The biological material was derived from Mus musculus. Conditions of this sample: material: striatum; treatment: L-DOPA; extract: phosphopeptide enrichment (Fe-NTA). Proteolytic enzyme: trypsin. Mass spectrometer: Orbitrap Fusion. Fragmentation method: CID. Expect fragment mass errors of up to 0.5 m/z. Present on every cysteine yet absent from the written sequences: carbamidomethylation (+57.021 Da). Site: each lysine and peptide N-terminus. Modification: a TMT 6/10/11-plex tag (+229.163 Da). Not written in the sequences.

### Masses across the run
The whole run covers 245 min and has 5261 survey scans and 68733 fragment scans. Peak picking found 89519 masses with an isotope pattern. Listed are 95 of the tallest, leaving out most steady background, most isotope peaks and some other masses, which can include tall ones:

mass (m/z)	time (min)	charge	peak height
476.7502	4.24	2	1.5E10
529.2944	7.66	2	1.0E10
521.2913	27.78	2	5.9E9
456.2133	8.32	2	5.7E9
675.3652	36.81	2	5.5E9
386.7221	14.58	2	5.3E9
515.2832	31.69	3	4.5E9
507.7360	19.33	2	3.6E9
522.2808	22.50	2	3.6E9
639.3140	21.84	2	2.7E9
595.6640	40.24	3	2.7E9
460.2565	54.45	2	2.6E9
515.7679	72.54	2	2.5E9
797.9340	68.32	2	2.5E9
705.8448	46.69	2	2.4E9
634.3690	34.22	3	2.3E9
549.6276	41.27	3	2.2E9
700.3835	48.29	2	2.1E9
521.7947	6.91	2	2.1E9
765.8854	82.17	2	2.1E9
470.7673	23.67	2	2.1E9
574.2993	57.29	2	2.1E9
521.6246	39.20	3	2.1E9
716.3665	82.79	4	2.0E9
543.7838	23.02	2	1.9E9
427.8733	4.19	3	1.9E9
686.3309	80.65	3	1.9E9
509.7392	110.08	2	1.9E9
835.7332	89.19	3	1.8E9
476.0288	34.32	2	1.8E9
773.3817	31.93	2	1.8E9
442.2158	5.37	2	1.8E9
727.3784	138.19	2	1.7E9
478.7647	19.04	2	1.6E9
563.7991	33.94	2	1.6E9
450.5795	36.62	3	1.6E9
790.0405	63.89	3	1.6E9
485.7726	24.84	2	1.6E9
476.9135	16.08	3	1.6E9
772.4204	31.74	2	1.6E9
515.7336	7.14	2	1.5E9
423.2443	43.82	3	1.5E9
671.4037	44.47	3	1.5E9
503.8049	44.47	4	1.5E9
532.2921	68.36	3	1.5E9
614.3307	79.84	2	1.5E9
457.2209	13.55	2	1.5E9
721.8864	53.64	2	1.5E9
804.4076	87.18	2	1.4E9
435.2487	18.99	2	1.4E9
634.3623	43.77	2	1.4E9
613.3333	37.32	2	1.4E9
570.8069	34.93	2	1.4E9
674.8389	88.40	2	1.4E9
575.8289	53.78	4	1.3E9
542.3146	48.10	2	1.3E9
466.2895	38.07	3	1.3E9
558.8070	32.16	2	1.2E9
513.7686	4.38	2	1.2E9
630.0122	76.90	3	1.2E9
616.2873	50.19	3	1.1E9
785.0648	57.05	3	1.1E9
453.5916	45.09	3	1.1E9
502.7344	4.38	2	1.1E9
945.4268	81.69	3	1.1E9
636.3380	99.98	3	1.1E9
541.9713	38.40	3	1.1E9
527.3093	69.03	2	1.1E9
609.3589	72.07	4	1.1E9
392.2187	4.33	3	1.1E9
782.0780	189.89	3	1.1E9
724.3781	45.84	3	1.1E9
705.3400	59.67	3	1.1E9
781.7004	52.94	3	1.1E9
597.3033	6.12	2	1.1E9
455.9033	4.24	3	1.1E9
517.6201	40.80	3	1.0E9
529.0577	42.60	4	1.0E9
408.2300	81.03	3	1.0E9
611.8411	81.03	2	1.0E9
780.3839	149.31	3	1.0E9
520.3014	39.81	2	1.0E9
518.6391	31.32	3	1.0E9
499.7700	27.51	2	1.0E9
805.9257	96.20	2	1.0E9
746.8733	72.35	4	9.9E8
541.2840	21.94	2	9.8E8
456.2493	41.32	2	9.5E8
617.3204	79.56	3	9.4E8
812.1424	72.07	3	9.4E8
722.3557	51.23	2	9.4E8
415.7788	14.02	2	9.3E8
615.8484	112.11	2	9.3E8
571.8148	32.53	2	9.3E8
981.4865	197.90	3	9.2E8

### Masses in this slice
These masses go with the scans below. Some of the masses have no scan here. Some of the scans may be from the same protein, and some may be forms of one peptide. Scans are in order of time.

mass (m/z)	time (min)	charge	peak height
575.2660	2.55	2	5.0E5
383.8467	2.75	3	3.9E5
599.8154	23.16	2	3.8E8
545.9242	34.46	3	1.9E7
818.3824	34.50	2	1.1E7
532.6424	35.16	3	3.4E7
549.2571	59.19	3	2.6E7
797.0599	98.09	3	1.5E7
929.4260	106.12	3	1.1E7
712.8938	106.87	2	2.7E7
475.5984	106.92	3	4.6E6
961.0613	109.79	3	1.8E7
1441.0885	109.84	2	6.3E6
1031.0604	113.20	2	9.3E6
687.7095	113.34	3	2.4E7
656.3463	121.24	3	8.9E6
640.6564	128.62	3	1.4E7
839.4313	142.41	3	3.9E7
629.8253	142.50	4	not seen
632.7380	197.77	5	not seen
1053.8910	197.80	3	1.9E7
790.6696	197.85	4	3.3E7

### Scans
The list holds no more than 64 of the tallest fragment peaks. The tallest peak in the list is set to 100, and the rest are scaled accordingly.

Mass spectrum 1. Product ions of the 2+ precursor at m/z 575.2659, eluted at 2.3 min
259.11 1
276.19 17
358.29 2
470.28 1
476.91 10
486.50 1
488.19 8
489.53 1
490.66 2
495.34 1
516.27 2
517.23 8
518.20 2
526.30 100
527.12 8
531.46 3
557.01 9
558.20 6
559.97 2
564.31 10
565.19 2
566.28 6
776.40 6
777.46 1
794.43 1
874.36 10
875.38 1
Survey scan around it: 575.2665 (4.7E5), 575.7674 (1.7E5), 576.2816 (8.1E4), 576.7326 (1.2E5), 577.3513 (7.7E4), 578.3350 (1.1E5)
Call: QHS[Phospho]PDTR
Confidence: very high
Fragment ions: 526.30 precursor-H3PO4++; 276.19 y2; 564.31 b3-H3PO4; 874.36 b5; 488.19 y4; 566.28 precursor-H2O++; 776.40 b5-H3PO4; 565.19 b3-H3PO4 isotope; 358.29 b1; 875.38 b5 isotope; 495.34 b2; 777.46 b5-H3PO4 isotope

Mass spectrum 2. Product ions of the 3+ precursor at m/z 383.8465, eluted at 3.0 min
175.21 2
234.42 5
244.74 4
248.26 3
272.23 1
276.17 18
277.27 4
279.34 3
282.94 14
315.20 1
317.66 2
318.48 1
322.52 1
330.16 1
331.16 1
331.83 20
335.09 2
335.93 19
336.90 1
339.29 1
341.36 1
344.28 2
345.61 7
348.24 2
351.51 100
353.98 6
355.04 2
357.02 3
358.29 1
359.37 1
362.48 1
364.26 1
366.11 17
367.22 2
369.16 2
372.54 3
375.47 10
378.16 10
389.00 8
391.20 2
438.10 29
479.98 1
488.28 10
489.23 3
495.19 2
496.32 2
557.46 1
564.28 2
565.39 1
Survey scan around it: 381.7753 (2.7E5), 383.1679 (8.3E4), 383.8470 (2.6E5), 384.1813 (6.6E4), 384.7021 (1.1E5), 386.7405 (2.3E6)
Call: QHS[Phospho]PDTR
Confidence: very high
Fragment ions: 351.51 precursor-H3PO4+++; 438.10 b5++; 276.17 y2; 282.94 b3-H3PO4++; 378.16 precursor-H2O+++; 488.28 y4 or b6++; 389.00 b5-H3PO4++; 244.74 y4++; 248.26 b2++; 279.34 y5-H3PO4++; 391.20 y3

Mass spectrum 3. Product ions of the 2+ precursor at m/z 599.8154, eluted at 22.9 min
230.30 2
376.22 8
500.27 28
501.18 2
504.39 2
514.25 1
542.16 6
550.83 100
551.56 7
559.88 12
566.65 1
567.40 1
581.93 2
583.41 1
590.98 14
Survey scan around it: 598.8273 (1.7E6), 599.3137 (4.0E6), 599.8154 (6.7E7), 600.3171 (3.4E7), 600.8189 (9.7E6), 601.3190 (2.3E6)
Call: S[Phospho]GGPSQK
Confidence: low
Alternative assignments: SGGPS[Phospho]QK (low)
Fragment ions (first sequence): 550.83 precursor-H3PO4++; 590.98 precursor-H2O++; 376.22 y1

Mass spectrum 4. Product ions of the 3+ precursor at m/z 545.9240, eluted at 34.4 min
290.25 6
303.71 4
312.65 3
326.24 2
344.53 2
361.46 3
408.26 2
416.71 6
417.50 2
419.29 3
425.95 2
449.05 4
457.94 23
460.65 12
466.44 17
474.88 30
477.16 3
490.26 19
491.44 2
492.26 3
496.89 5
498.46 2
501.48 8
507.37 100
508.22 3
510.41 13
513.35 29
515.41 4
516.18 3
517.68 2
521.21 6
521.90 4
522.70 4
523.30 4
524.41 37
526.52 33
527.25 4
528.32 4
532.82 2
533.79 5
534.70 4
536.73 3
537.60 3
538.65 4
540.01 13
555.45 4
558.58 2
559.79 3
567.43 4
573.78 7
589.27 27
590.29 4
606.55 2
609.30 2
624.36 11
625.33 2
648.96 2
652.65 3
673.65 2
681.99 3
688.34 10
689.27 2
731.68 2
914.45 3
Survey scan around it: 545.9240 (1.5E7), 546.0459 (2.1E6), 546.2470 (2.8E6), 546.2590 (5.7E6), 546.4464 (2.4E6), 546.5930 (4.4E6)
Call: HTSS[Phospho]PEVVAEDR
Confidence: high
Fragment ions: 524.41 b7++; 474.88 b6++; 513.35 precursor-H3PO4+++; 589.27 y5; 457.94 y8++; 490.26 y4; 540.01 precursor-H2O+++; 624.36 b4-H3PO4; 688.34 y6; 290.25 y2; 590.29 y5 isotope; 555.45 b3; 312.65 b4-H3PO4++; 914.45 y8; 419.29 y3; 689.27 y6 isotope; 625.33 b4-H3PO4 isotope; 425.95 b6-H3PO4++; 491.44 y4 isotope

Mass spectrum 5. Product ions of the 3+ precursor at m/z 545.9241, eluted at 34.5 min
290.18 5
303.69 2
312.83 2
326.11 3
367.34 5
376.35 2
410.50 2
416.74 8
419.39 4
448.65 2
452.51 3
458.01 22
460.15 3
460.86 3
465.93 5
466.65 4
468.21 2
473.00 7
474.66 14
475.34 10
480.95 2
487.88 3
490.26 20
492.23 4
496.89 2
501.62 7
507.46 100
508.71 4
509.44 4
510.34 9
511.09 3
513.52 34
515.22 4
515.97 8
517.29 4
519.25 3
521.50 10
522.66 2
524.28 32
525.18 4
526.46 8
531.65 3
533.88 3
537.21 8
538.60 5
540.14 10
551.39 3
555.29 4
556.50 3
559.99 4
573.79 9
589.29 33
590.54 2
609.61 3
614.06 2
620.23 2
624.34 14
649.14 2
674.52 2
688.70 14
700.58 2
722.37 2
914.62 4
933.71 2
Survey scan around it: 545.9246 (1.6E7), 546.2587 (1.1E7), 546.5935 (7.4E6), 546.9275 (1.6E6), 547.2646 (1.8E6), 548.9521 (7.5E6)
Same precursor as scan 4 and at about the same time. Shared peaks include that scan's b3, b6++, b7++, y2, y4, y5 and y8++.
Call: HTSS[Phospho]PEVVAEDR
Confidence: high
Fragment ions: 513.52 precursor-H3PO4+++; 589.29 y5; 524.28 b7++; 458.01 y8++; 490.26 y4; 624.34 b4-H3PO4; 474.66 b6++; 540.14 precursor-H2O+++; 573.79 b8++; 290.18 y2; 367.34 b1; 492.23 y9-H3PO4++; 555.29 b3; 312.83 b4-H3PO4++; 468.21 b2; 722.37 b4

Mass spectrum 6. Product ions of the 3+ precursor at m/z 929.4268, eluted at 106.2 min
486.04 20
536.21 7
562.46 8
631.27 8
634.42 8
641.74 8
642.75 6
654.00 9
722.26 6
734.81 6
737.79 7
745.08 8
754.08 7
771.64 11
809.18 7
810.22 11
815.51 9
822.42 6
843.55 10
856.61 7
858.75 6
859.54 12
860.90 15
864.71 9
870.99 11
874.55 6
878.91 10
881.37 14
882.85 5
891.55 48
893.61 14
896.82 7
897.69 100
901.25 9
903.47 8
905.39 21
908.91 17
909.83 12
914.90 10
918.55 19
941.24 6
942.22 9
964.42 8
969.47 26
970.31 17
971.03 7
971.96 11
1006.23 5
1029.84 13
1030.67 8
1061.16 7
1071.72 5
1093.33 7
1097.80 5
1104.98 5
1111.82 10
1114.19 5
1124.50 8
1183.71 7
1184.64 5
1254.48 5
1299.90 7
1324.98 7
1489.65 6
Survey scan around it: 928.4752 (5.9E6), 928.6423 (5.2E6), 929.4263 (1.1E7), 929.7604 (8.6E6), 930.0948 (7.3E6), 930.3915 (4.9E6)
Call: GCDS[Phospho]PDPDTSYVLTPHTEEK
Confidence: high
Alternative assignments: GCDSPDPDT[Phospho]SYVLTPHTEEK (very low)
Fragment ions (first sequence): 969.47 y6; 970.31 y6 isotope; 908.91 b15-H3PO4++; 1029.84 y16++; 810.22 b13-H3PO4++; 971.96 y15-H2O++; 631.27 b4-H3PO4; 562.46 b3; 634.42 y3; 1183.71 y8; 941.24 b6; 1184.64 y8 isotope; 1254.48 b9

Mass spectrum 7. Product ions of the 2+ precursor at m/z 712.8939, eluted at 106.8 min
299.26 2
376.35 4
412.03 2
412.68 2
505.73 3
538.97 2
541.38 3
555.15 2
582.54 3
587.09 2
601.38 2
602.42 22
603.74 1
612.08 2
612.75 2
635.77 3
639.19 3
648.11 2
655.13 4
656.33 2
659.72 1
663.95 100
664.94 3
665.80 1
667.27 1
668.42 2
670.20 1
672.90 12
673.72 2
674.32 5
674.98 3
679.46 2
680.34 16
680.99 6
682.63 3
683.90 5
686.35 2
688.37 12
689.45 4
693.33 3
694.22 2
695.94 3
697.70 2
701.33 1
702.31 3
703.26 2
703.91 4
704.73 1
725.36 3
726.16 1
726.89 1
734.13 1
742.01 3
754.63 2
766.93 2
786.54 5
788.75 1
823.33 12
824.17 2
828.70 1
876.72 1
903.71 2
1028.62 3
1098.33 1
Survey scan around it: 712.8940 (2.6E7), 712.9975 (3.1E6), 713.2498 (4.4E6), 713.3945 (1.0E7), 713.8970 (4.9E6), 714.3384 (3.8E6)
Call: S[Phospho]LEAIPEK
Confidence: high
Fragment ions: 663.95 precursor-H3PO4++; 602.42 y3; 823.33 b5; 786.54 y5; 703.91 precursor-H2O++; 376.35 y1; 639.19 b3; 693.33 b4-NH3; 725.36 b5-H3PO4; 1028.62 y7; 541.38 b3-H3PO4; 824.17 b5 isotope; 694.22 b4-NH3 isotope

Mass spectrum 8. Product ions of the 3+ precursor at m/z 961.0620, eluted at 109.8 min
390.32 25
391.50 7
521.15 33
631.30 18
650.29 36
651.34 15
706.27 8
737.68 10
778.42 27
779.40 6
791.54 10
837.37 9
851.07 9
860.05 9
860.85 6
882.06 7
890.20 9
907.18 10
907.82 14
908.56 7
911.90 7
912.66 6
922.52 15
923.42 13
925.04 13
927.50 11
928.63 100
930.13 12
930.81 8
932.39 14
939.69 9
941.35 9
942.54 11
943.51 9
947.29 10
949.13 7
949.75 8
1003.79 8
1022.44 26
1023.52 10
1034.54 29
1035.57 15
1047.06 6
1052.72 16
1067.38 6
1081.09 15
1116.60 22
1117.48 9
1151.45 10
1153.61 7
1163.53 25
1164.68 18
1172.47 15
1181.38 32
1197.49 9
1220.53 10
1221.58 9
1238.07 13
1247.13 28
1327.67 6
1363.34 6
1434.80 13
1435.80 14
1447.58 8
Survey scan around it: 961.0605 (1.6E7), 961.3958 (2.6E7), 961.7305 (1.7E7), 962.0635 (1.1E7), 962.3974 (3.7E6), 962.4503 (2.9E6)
Call: LSSNCSGVEGDVT[Phospho]DEDEGAEMSQR
Confidence: very high
Fragment ions: 928.63 precursor-H3PO4+++; 650.29 y5; 521.15 y4; 1181.38 b20++; 1034.54 b8; 778.42 y7; 1022.44 y9; 390.32 y3; 1163.53 b9; 1116.60 b19++; 1164.68 b9 isotope; 631.30 b4; 1052.72 b17++; 1081.09 b18++; 1035.57 b8 isotope; 651.34 y5 isotope; 1435.80 b12 isotope; 1434.80 b12; 791.54 b5; 1023.52 y9 isotope; 1151.45 y10; 1220.53 b10; 851.07 y15-H2O++; 860.05 y15++; 1221.58 b10 isotope; 1197.49 b21-H3PO4++; 1447.58 y12; 1003.79 b17-H3PO4++; 391.50 y3 isotope; 779.40 y7 isotope; 1067.38 b19-H3PO4++

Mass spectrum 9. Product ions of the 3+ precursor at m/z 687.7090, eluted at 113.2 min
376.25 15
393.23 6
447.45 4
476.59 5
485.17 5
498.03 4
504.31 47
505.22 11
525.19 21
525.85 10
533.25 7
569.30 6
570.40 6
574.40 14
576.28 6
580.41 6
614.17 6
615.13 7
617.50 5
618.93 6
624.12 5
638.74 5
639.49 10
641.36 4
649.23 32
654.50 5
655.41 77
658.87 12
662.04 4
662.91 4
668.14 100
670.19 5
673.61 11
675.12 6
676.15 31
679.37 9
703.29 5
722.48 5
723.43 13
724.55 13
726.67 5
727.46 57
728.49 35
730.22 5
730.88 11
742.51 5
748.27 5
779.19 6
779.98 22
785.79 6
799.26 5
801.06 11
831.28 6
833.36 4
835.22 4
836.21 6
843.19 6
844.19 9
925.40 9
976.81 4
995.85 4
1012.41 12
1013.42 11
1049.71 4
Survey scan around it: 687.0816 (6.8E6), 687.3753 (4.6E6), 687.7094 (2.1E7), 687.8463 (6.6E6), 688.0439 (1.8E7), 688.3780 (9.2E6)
Call: GAAGGALPTSPS[Phospho]PALGAK
Confidence: high
Alternative assignments: GAAGGALPTS[Phospho]PSPALGAK (very low)
Fragment ions (first sequence): 668.14 y11++; 655.41 precursor-H3PO4+++; 727.46 b7; 504.31 y3; 728.49 b7 isotope; 525.19 b5-H2O or y8++; 376.25 y1; 724.55 y12++; 1012.41 b10; 658.87 y11-H2O++; 505.22 y3 isotope; 730.88 b15-H3PO4++; 925.40 b9; 618.93 y11-H3PO4++; 617.50 y4

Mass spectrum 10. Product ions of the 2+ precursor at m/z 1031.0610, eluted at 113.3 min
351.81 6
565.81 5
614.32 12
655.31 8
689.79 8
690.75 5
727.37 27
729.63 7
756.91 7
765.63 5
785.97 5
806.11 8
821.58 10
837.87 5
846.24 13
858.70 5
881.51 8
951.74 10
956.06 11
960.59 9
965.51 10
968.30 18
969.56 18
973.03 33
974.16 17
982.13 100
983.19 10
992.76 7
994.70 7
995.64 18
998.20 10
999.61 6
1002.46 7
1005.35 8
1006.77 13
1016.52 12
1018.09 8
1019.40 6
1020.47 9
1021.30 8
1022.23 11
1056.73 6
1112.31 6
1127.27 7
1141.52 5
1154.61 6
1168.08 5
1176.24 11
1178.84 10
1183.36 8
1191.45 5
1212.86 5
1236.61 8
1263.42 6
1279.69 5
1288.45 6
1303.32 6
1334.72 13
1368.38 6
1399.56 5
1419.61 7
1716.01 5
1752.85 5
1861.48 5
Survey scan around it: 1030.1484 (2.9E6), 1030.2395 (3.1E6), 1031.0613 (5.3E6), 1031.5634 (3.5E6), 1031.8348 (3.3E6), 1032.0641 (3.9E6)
Call: GAAGGALPT[Phospho]SPSPALGAK
Confidence: low
Alternative assignments: GAAGGALPTS[Phospho]PSPALGAK (low); GAAGGALPTSPS[Phospho]PALGAK (very low)
Fragment ions (first sequence): 982.13 precursor-H3PO4++; 727.37 b7; 969.56 y8; 1334.72 y11; 614.32 b6; 1022.23 precursor-H2O++; 1178.84 b12-H3PO4; 1236.61 y11-H3PO4; 1005.35 b9; 994.70 b10-H3PO4; 1056.73 y9

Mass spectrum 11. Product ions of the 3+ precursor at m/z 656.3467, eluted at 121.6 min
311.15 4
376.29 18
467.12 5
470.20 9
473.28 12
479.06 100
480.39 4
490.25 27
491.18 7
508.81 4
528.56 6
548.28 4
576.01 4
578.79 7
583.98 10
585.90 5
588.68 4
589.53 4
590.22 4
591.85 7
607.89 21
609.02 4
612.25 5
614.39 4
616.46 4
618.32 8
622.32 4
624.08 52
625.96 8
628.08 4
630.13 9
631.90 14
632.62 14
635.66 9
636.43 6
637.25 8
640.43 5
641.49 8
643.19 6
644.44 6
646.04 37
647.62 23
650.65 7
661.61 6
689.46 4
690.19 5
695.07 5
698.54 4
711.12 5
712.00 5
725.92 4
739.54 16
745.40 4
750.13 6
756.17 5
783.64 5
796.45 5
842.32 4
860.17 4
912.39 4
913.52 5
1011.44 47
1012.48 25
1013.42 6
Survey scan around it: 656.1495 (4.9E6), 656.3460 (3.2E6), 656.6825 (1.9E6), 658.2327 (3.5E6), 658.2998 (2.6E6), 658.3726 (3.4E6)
Call: SGS[Phospho]LEEVPNVGVNK
Confidence: moderate
Alternative assignments: S[Phospho]GSLEEVPNVGVNK (very low)
Fragment ions (first sequence): 479.06 y7++; 624.08 precursor-H3PO4+++; 1011.44 b7; 646.04 y4; 490.25 y2; 1012.48 b7 isotope; 376.29 y1; 739.54 b12++; 473.28 y2-NH3; 583.98 y9-H2O++; 491.18 y2 isotope; 913.52 b7-H3PO4; 912.39 b6; 745.40 y5

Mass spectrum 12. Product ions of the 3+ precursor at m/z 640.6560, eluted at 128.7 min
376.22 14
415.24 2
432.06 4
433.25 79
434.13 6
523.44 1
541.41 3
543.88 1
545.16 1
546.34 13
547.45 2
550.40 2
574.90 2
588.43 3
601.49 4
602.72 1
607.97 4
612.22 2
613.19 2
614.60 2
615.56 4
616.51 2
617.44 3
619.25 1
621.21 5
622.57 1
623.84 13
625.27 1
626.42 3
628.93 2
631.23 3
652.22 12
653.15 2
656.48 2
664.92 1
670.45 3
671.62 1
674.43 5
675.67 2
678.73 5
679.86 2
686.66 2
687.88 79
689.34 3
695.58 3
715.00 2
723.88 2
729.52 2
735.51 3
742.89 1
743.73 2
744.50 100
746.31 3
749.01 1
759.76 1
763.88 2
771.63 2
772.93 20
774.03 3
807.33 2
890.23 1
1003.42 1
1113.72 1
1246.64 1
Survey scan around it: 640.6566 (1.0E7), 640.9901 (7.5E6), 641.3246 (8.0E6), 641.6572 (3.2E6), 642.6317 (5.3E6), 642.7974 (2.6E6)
Call: SSSST[Phospho]MLDGAGALGK
Confidence: very low
Alternative assignments: SSSS[Phospho]TMLDGAGALGK (very low); SSS[Phospho]STMLDGAGALGK (very low); SS[Phospho]SSTMLDGAGALGK (very low)
Fragment ions (first sequence): 744.50 b13++; 687.88 b12++; 433.25 y2; 772.93 b14++; 376.22 y1; 546.34 y3; 623.84 b10++; 652.22 b11++; 434.13 y2 isotope; 674.43 y5; 678.73 b12-H2O++; 695.58 b13-H3PO4++; 617.44 y4; 735.51 b13-H2O++; 588.43 b9++; 547.45 y3 isotope

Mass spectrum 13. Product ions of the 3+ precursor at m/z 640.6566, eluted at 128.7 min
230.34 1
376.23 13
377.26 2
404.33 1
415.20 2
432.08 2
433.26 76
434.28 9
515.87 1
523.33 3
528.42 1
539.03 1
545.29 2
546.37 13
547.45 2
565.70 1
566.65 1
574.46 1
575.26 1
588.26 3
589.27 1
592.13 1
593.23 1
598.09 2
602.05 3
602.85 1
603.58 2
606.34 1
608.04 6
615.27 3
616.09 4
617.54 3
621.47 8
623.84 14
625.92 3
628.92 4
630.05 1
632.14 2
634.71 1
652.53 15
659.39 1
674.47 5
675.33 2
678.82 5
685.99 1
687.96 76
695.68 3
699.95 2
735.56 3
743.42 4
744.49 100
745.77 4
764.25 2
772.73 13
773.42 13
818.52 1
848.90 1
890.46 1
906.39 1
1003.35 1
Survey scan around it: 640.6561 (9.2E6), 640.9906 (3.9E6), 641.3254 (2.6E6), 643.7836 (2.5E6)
Call: SSS[Phospho]STMLDGAGALGK
Confidence: low
Alternative assignments: SSSS[Phospho]TMLDGAGALGK (very low); SSSST[Phospho]MLDGAGALGK (very low); SS[Phospho]SSTMLDGAGALGK (very low)
Fragment ions (first sequence): 744.49 b13++; 687.96 b12++; 433.26 y2; 652.53 b11++; 623.84 b10++; 772.73 b14++; 376.23 y1 or a2; 546.37 y3; 434.28 y2 isotope; 674.47 y5; 678.82 b12-H2O++; 735.56 b13-H2O++; 588.26 b9++; 617.54 y4; 547.45 y3 isotope; 415.20 y2-H2O; 675.33 y5 isotope

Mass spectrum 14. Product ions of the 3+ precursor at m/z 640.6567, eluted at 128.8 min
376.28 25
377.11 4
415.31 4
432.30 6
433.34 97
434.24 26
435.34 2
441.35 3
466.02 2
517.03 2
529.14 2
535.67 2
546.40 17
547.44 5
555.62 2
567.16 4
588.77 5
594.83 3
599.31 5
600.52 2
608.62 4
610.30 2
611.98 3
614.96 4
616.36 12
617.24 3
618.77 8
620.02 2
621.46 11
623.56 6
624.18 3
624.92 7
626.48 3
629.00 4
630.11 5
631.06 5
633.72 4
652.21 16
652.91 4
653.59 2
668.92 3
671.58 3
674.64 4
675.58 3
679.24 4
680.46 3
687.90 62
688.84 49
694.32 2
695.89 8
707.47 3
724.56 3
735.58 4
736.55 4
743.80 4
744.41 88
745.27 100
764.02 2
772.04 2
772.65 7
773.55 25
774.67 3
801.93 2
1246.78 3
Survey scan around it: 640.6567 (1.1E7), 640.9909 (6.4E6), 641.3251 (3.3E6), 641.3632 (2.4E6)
Call: SSSST[Phospho]MLDGAGALGK
Confidence: very low
Alternative assignments: SSSS[Phospho]TMLDGAGALGK (very low); SS[Phospho]SSTMLDGAGALGK (very low); SSS[Phospho]STMLDGAGALGK (very low)
Fragment ions (first sequence): 745.27 y6; 433.34 y2; 744.41 b13++; 687.90 b12++; 434.24 y2 isotope; 376.28 y1; 546.40 y3; 652.21 b11++; 547.44 y3 isotope; 415.31 y2-H2O; 377.11 y1 isotope

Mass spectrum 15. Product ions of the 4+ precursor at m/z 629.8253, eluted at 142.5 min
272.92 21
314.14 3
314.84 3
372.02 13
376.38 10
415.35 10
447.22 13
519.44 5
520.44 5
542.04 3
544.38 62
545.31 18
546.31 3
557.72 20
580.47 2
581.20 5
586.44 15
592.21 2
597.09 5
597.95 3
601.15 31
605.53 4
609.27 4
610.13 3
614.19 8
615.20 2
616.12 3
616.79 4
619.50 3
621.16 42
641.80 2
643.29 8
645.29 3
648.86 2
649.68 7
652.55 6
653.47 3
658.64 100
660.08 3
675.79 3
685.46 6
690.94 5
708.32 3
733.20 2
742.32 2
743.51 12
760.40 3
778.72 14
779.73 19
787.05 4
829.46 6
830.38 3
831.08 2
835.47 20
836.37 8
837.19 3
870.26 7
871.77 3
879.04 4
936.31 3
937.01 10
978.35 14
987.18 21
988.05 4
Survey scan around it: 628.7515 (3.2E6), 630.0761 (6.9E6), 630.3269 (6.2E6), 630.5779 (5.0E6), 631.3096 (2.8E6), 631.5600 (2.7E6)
Call: TRPGSFQSLS[Phospho]DALSDTPAK
Confidence: moderate
Alternative assignments: TRPGSFQS[Phospho]LSDALSDTPAK (very low)
Fragment ions (first sequence): 544.38 y3; 272.92 y3++; 987.18 b16++; 835.47 b13++; 545.31 y3 isotope; 978.35 b16-H2O++ or b16-NH3++; 778.72 b12++; 447.22 y2; 743.51 b11++ or y5-NH3; 376.38 y1; 879.04 b14++; 645.29 y4; 760.40 y5

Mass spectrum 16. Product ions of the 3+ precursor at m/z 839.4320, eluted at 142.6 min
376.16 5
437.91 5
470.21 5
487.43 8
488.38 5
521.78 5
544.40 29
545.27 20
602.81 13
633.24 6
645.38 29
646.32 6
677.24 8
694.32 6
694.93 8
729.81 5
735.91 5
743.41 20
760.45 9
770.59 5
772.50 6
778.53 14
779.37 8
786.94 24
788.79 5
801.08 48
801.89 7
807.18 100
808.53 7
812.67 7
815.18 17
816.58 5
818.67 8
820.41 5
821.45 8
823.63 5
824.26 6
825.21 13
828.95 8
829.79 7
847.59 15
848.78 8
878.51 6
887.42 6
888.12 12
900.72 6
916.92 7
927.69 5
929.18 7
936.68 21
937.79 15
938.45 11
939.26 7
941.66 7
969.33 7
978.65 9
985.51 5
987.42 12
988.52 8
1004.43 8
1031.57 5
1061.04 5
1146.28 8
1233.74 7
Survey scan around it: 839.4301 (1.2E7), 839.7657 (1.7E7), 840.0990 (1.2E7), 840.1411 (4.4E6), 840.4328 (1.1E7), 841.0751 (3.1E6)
Call: TRPGSFQSLS[Phospho]DALSDTPAK
Confidence: low
Alternative assignments: TRPGSFQS[Phospho]LSDALSDTPAK (very low); TRPGS[Phospho]FQSLSDALSDTPAK (very low)
Fragment ions (first sequence): 807.18 precursor-H3PO4+++; 544.40 y3; 645.38 y4; 936.68 b15++; 743.41 b11++ or y5-NH3; 847.59 y6; 602.81 b9++; 987.42 b16++; 938.45 y15++ or b16-H3PO4++; 760.45 y5; 821.45 y13++; 487.43 b2; 848.78 y6 isotope; 887.42 b15-H3PO4++; 772.50 y13-H3PO4++; 694.32 b11-H3PO4++; 646.32 y4 isotope; 376.16 y1; 1031.57 y8

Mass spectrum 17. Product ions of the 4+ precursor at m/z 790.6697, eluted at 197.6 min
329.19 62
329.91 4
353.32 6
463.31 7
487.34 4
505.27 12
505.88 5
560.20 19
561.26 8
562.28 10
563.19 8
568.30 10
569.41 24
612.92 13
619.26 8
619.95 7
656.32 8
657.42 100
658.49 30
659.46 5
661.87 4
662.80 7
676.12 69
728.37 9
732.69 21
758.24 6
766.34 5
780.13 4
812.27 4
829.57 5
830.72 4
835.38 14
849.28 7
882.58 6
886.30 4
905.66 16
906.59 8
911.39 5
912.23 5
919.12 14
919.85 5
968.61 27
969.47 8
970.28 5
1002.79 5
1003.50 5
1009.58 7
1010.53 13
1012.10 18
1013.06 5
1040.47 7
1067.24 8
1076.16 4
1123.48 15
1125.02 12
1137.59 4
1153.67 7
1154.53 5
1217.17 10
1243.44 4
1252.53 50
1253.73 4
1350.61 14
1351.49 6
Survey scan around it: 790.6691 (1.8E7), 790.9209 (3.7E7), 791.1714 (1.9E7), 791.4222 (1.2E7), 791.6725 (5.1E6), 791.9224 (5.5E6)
Call: VASS[Phospho]VEQLNIIEDEVSQPLAAPPSK
Confidence: moderate
Alternative assignments: VAS[Phospho]SVEQLNIIEDEVSQPLAAPPSK (very low)
Fragment ions (first sequence): 657.42 y4; 676.12 b10++; 329.19 b1; 1252.53 b21++; 658.49 y4 isotope; 968.61 b15++; 569.41 y9++; 560.20 y3; 1012.10 b16++; 905.66 y15++; 1123.48 b8; 919.12 b14++; 1350.61 b10; 612.92 y10++; 505.27 y8++; 1125.02 b18++; 562.28 b8++; 728.37 y5; 1067.24 b17-H2O++ or y18-NH3++; 561.26 y3 isotope; 1009.58 y8; 463.31 y2; 1351.49 b10 isotope; 487.34 b3; 1137.59 y9

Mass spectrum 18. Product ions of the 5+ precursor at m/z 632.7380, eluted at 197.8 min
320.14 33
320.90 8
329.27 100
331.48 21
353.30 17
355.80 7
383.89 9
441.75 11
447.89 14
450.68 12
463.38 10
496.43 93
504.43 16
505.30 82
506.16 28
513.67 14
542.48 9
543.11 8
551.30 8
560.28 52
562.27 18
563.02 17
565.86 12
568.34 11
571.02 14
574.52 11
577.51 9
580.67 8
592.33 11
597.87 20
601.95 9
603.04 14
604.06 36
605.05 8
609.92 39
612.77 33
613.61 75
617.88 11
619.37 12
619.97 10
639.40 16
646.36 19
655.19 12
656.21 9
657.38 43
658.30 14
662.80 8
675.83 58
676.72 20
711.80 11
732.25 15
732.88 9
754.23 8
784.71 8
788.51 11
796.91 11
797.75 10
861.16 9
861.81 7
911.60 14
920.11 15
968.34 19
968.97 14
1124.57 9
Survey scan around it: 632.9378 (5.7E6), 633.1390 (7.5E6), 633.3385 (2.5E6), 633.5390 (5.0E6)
Call: VASS[Phospho]VEQLNIIEDEVSQPLAAPPSK
Confidence: low
Alternative assignments: VAS[Phospho]SVEQLNIIEDEVSQPLAAPPSK (low)
Fragment ions (first sequence): 329.27 b1; 505.30 y8++; 613.61 precursor-H3PO4^5; 675.83 b10++; 560.28 y3; 657.38 y4; 639.40 y4-H2O; 658.30 y4 isotope; 796.91 b12++; 463.38 y2; 1124.57 b18++; 784.71 y13++

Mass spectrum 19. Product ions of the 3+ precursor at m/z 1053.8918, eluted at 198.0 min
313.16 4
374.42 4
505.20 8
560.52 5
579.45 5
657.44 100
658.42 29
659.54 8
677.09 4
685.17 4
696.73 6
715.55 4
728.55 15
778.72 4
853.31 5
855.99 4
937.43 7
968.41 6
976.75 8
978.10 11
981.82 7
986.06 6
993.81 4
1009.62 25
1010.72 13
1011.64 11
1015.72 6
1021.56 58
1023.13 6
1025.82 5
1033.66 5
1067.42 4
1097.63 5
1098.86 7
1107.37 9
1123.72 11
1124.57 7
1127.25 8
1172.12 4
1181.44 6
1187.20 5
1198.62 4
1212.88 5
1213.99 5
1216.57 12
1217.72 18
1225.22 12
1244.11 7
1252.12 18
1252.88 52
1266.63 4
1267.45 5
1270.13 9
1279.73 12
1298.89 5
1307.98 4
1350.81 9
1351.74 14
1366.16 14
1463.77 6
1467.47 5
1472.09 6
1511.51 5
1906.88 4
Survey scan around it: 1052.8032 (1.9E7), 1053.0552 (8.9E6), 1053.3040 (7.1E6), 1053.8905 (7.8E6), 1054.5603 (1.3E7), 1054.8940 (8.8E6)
Call: VASS[Phospho]VEQLNIIEDEVSQPLAAPPSK
Confidence: low
Alternative assignments: VAS[Phospho]SVEQLNIIEDEVSQPLAAPPSK (low)
Fragment ions (first sequence): 657.44 y4; 1021.56 precursor-H3PO4+++; 658.42 y4 isotope; 1009.62 y8; 1252.12 b21++ or b22-H3PO4++; 728.55 y5; 1216.57 b20++; 1123.72 b8; 1350.81 b10; 1181.44 b19++; 1463.77 b11; 1025.82 b8-H3PO4; 560.52 y3

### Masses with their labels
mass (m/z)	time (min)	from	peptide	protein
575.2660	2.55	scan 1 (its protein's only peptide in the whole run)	QHS[Phospho]PDTR	Magi2 (rests on one peptide)
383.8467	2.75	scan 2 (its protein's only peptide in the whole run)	QHS[Phospho]PDTR	Magi2 (rests on one peptide)
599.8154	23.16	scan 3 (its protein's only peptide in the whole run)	S[Phospho]GGPSQK (site uncertain)	Tnfsf13 (rests on one peptide)
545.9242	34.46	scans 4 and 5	HTSS[Phospho]PEVVAEDR	Ripor1
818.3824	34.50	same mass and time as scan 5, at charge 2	HTSS[Phospho]PEVVAEDR	Ripor1
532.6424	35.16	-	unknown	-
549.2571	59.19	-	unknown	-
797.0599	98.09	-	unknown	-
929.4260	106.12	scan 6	GCDS[Phospho]PDPDTSYVLTPHTEEK (site uncertain)	Mef2a
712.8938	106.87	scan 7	S[Phospho]LEAIPEK	Plcl2
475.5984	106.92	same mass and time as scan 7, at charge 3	S[Phospho]LEAIPEK	Plcl2
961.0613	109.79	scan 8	LSSNCSGVEGDVT[Phospho]DEDEGAEMSQR	Plcl2
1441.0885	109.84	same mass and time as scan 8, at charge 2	LSSNCSGVEGDVT[Phospho]DEDEGAEMSQR	Plcl2
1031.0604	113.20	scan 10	GAAGGALPT[Phospho]SPSPALGAK (site uncertain)	Plcl2
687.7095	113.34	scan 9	GAAGGALPTSPS[Phospho]PALGAK (site uncertain)	Plcl2
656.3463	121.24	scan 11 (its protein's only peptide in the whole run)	SGS[Phospho]LEEVPNVGVNK (site uncertain)	Blvra (rests on one peptide)
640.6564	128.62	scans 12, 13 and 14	SSS[Phospho]STMLDGAGALGK (site uncertain)	Pitpnm2
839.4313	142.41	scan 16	TRPGSFQSLS[Phospho]DALSDTPAK (site uncertain)	Vipas39
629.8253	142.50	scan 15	TRPGSFQSLS[Phospho]DALSDTPAK (site uncertain)	Vipas39
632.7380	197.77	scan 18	VASS[Phospho]VEQLNIIEDEVSQPLAAPPSK (site uncertain)	Pitpnm2
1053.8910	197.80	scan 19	VASS[Phospho]VEQLNIIEDEVSQPLAAPPSK (site uncertain)	Pitpnm2
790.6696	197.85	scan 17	VASS[Phospho]VEQLNIIEDEVSQPLAAPPSK (site uncertain)	Pitpnm2

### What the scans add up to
- Scans 7, 8, 9 and 10: 3 peptides of Inactive phospholipase C-like protein 2 (Plcl2, Q8K394). These scans cover residues 7-24, 573-596 and 1114-1121 of its 1128 residues.
- Scans 12, 13, 14, 17, 18 and 19: 2 peptides of Membrane-associated phosphatidylinositol transfer protein 2 (Pitpnm2, Q6ZPQ6). These scans cover residues 394-418 and 686-700 of its 1335 residues.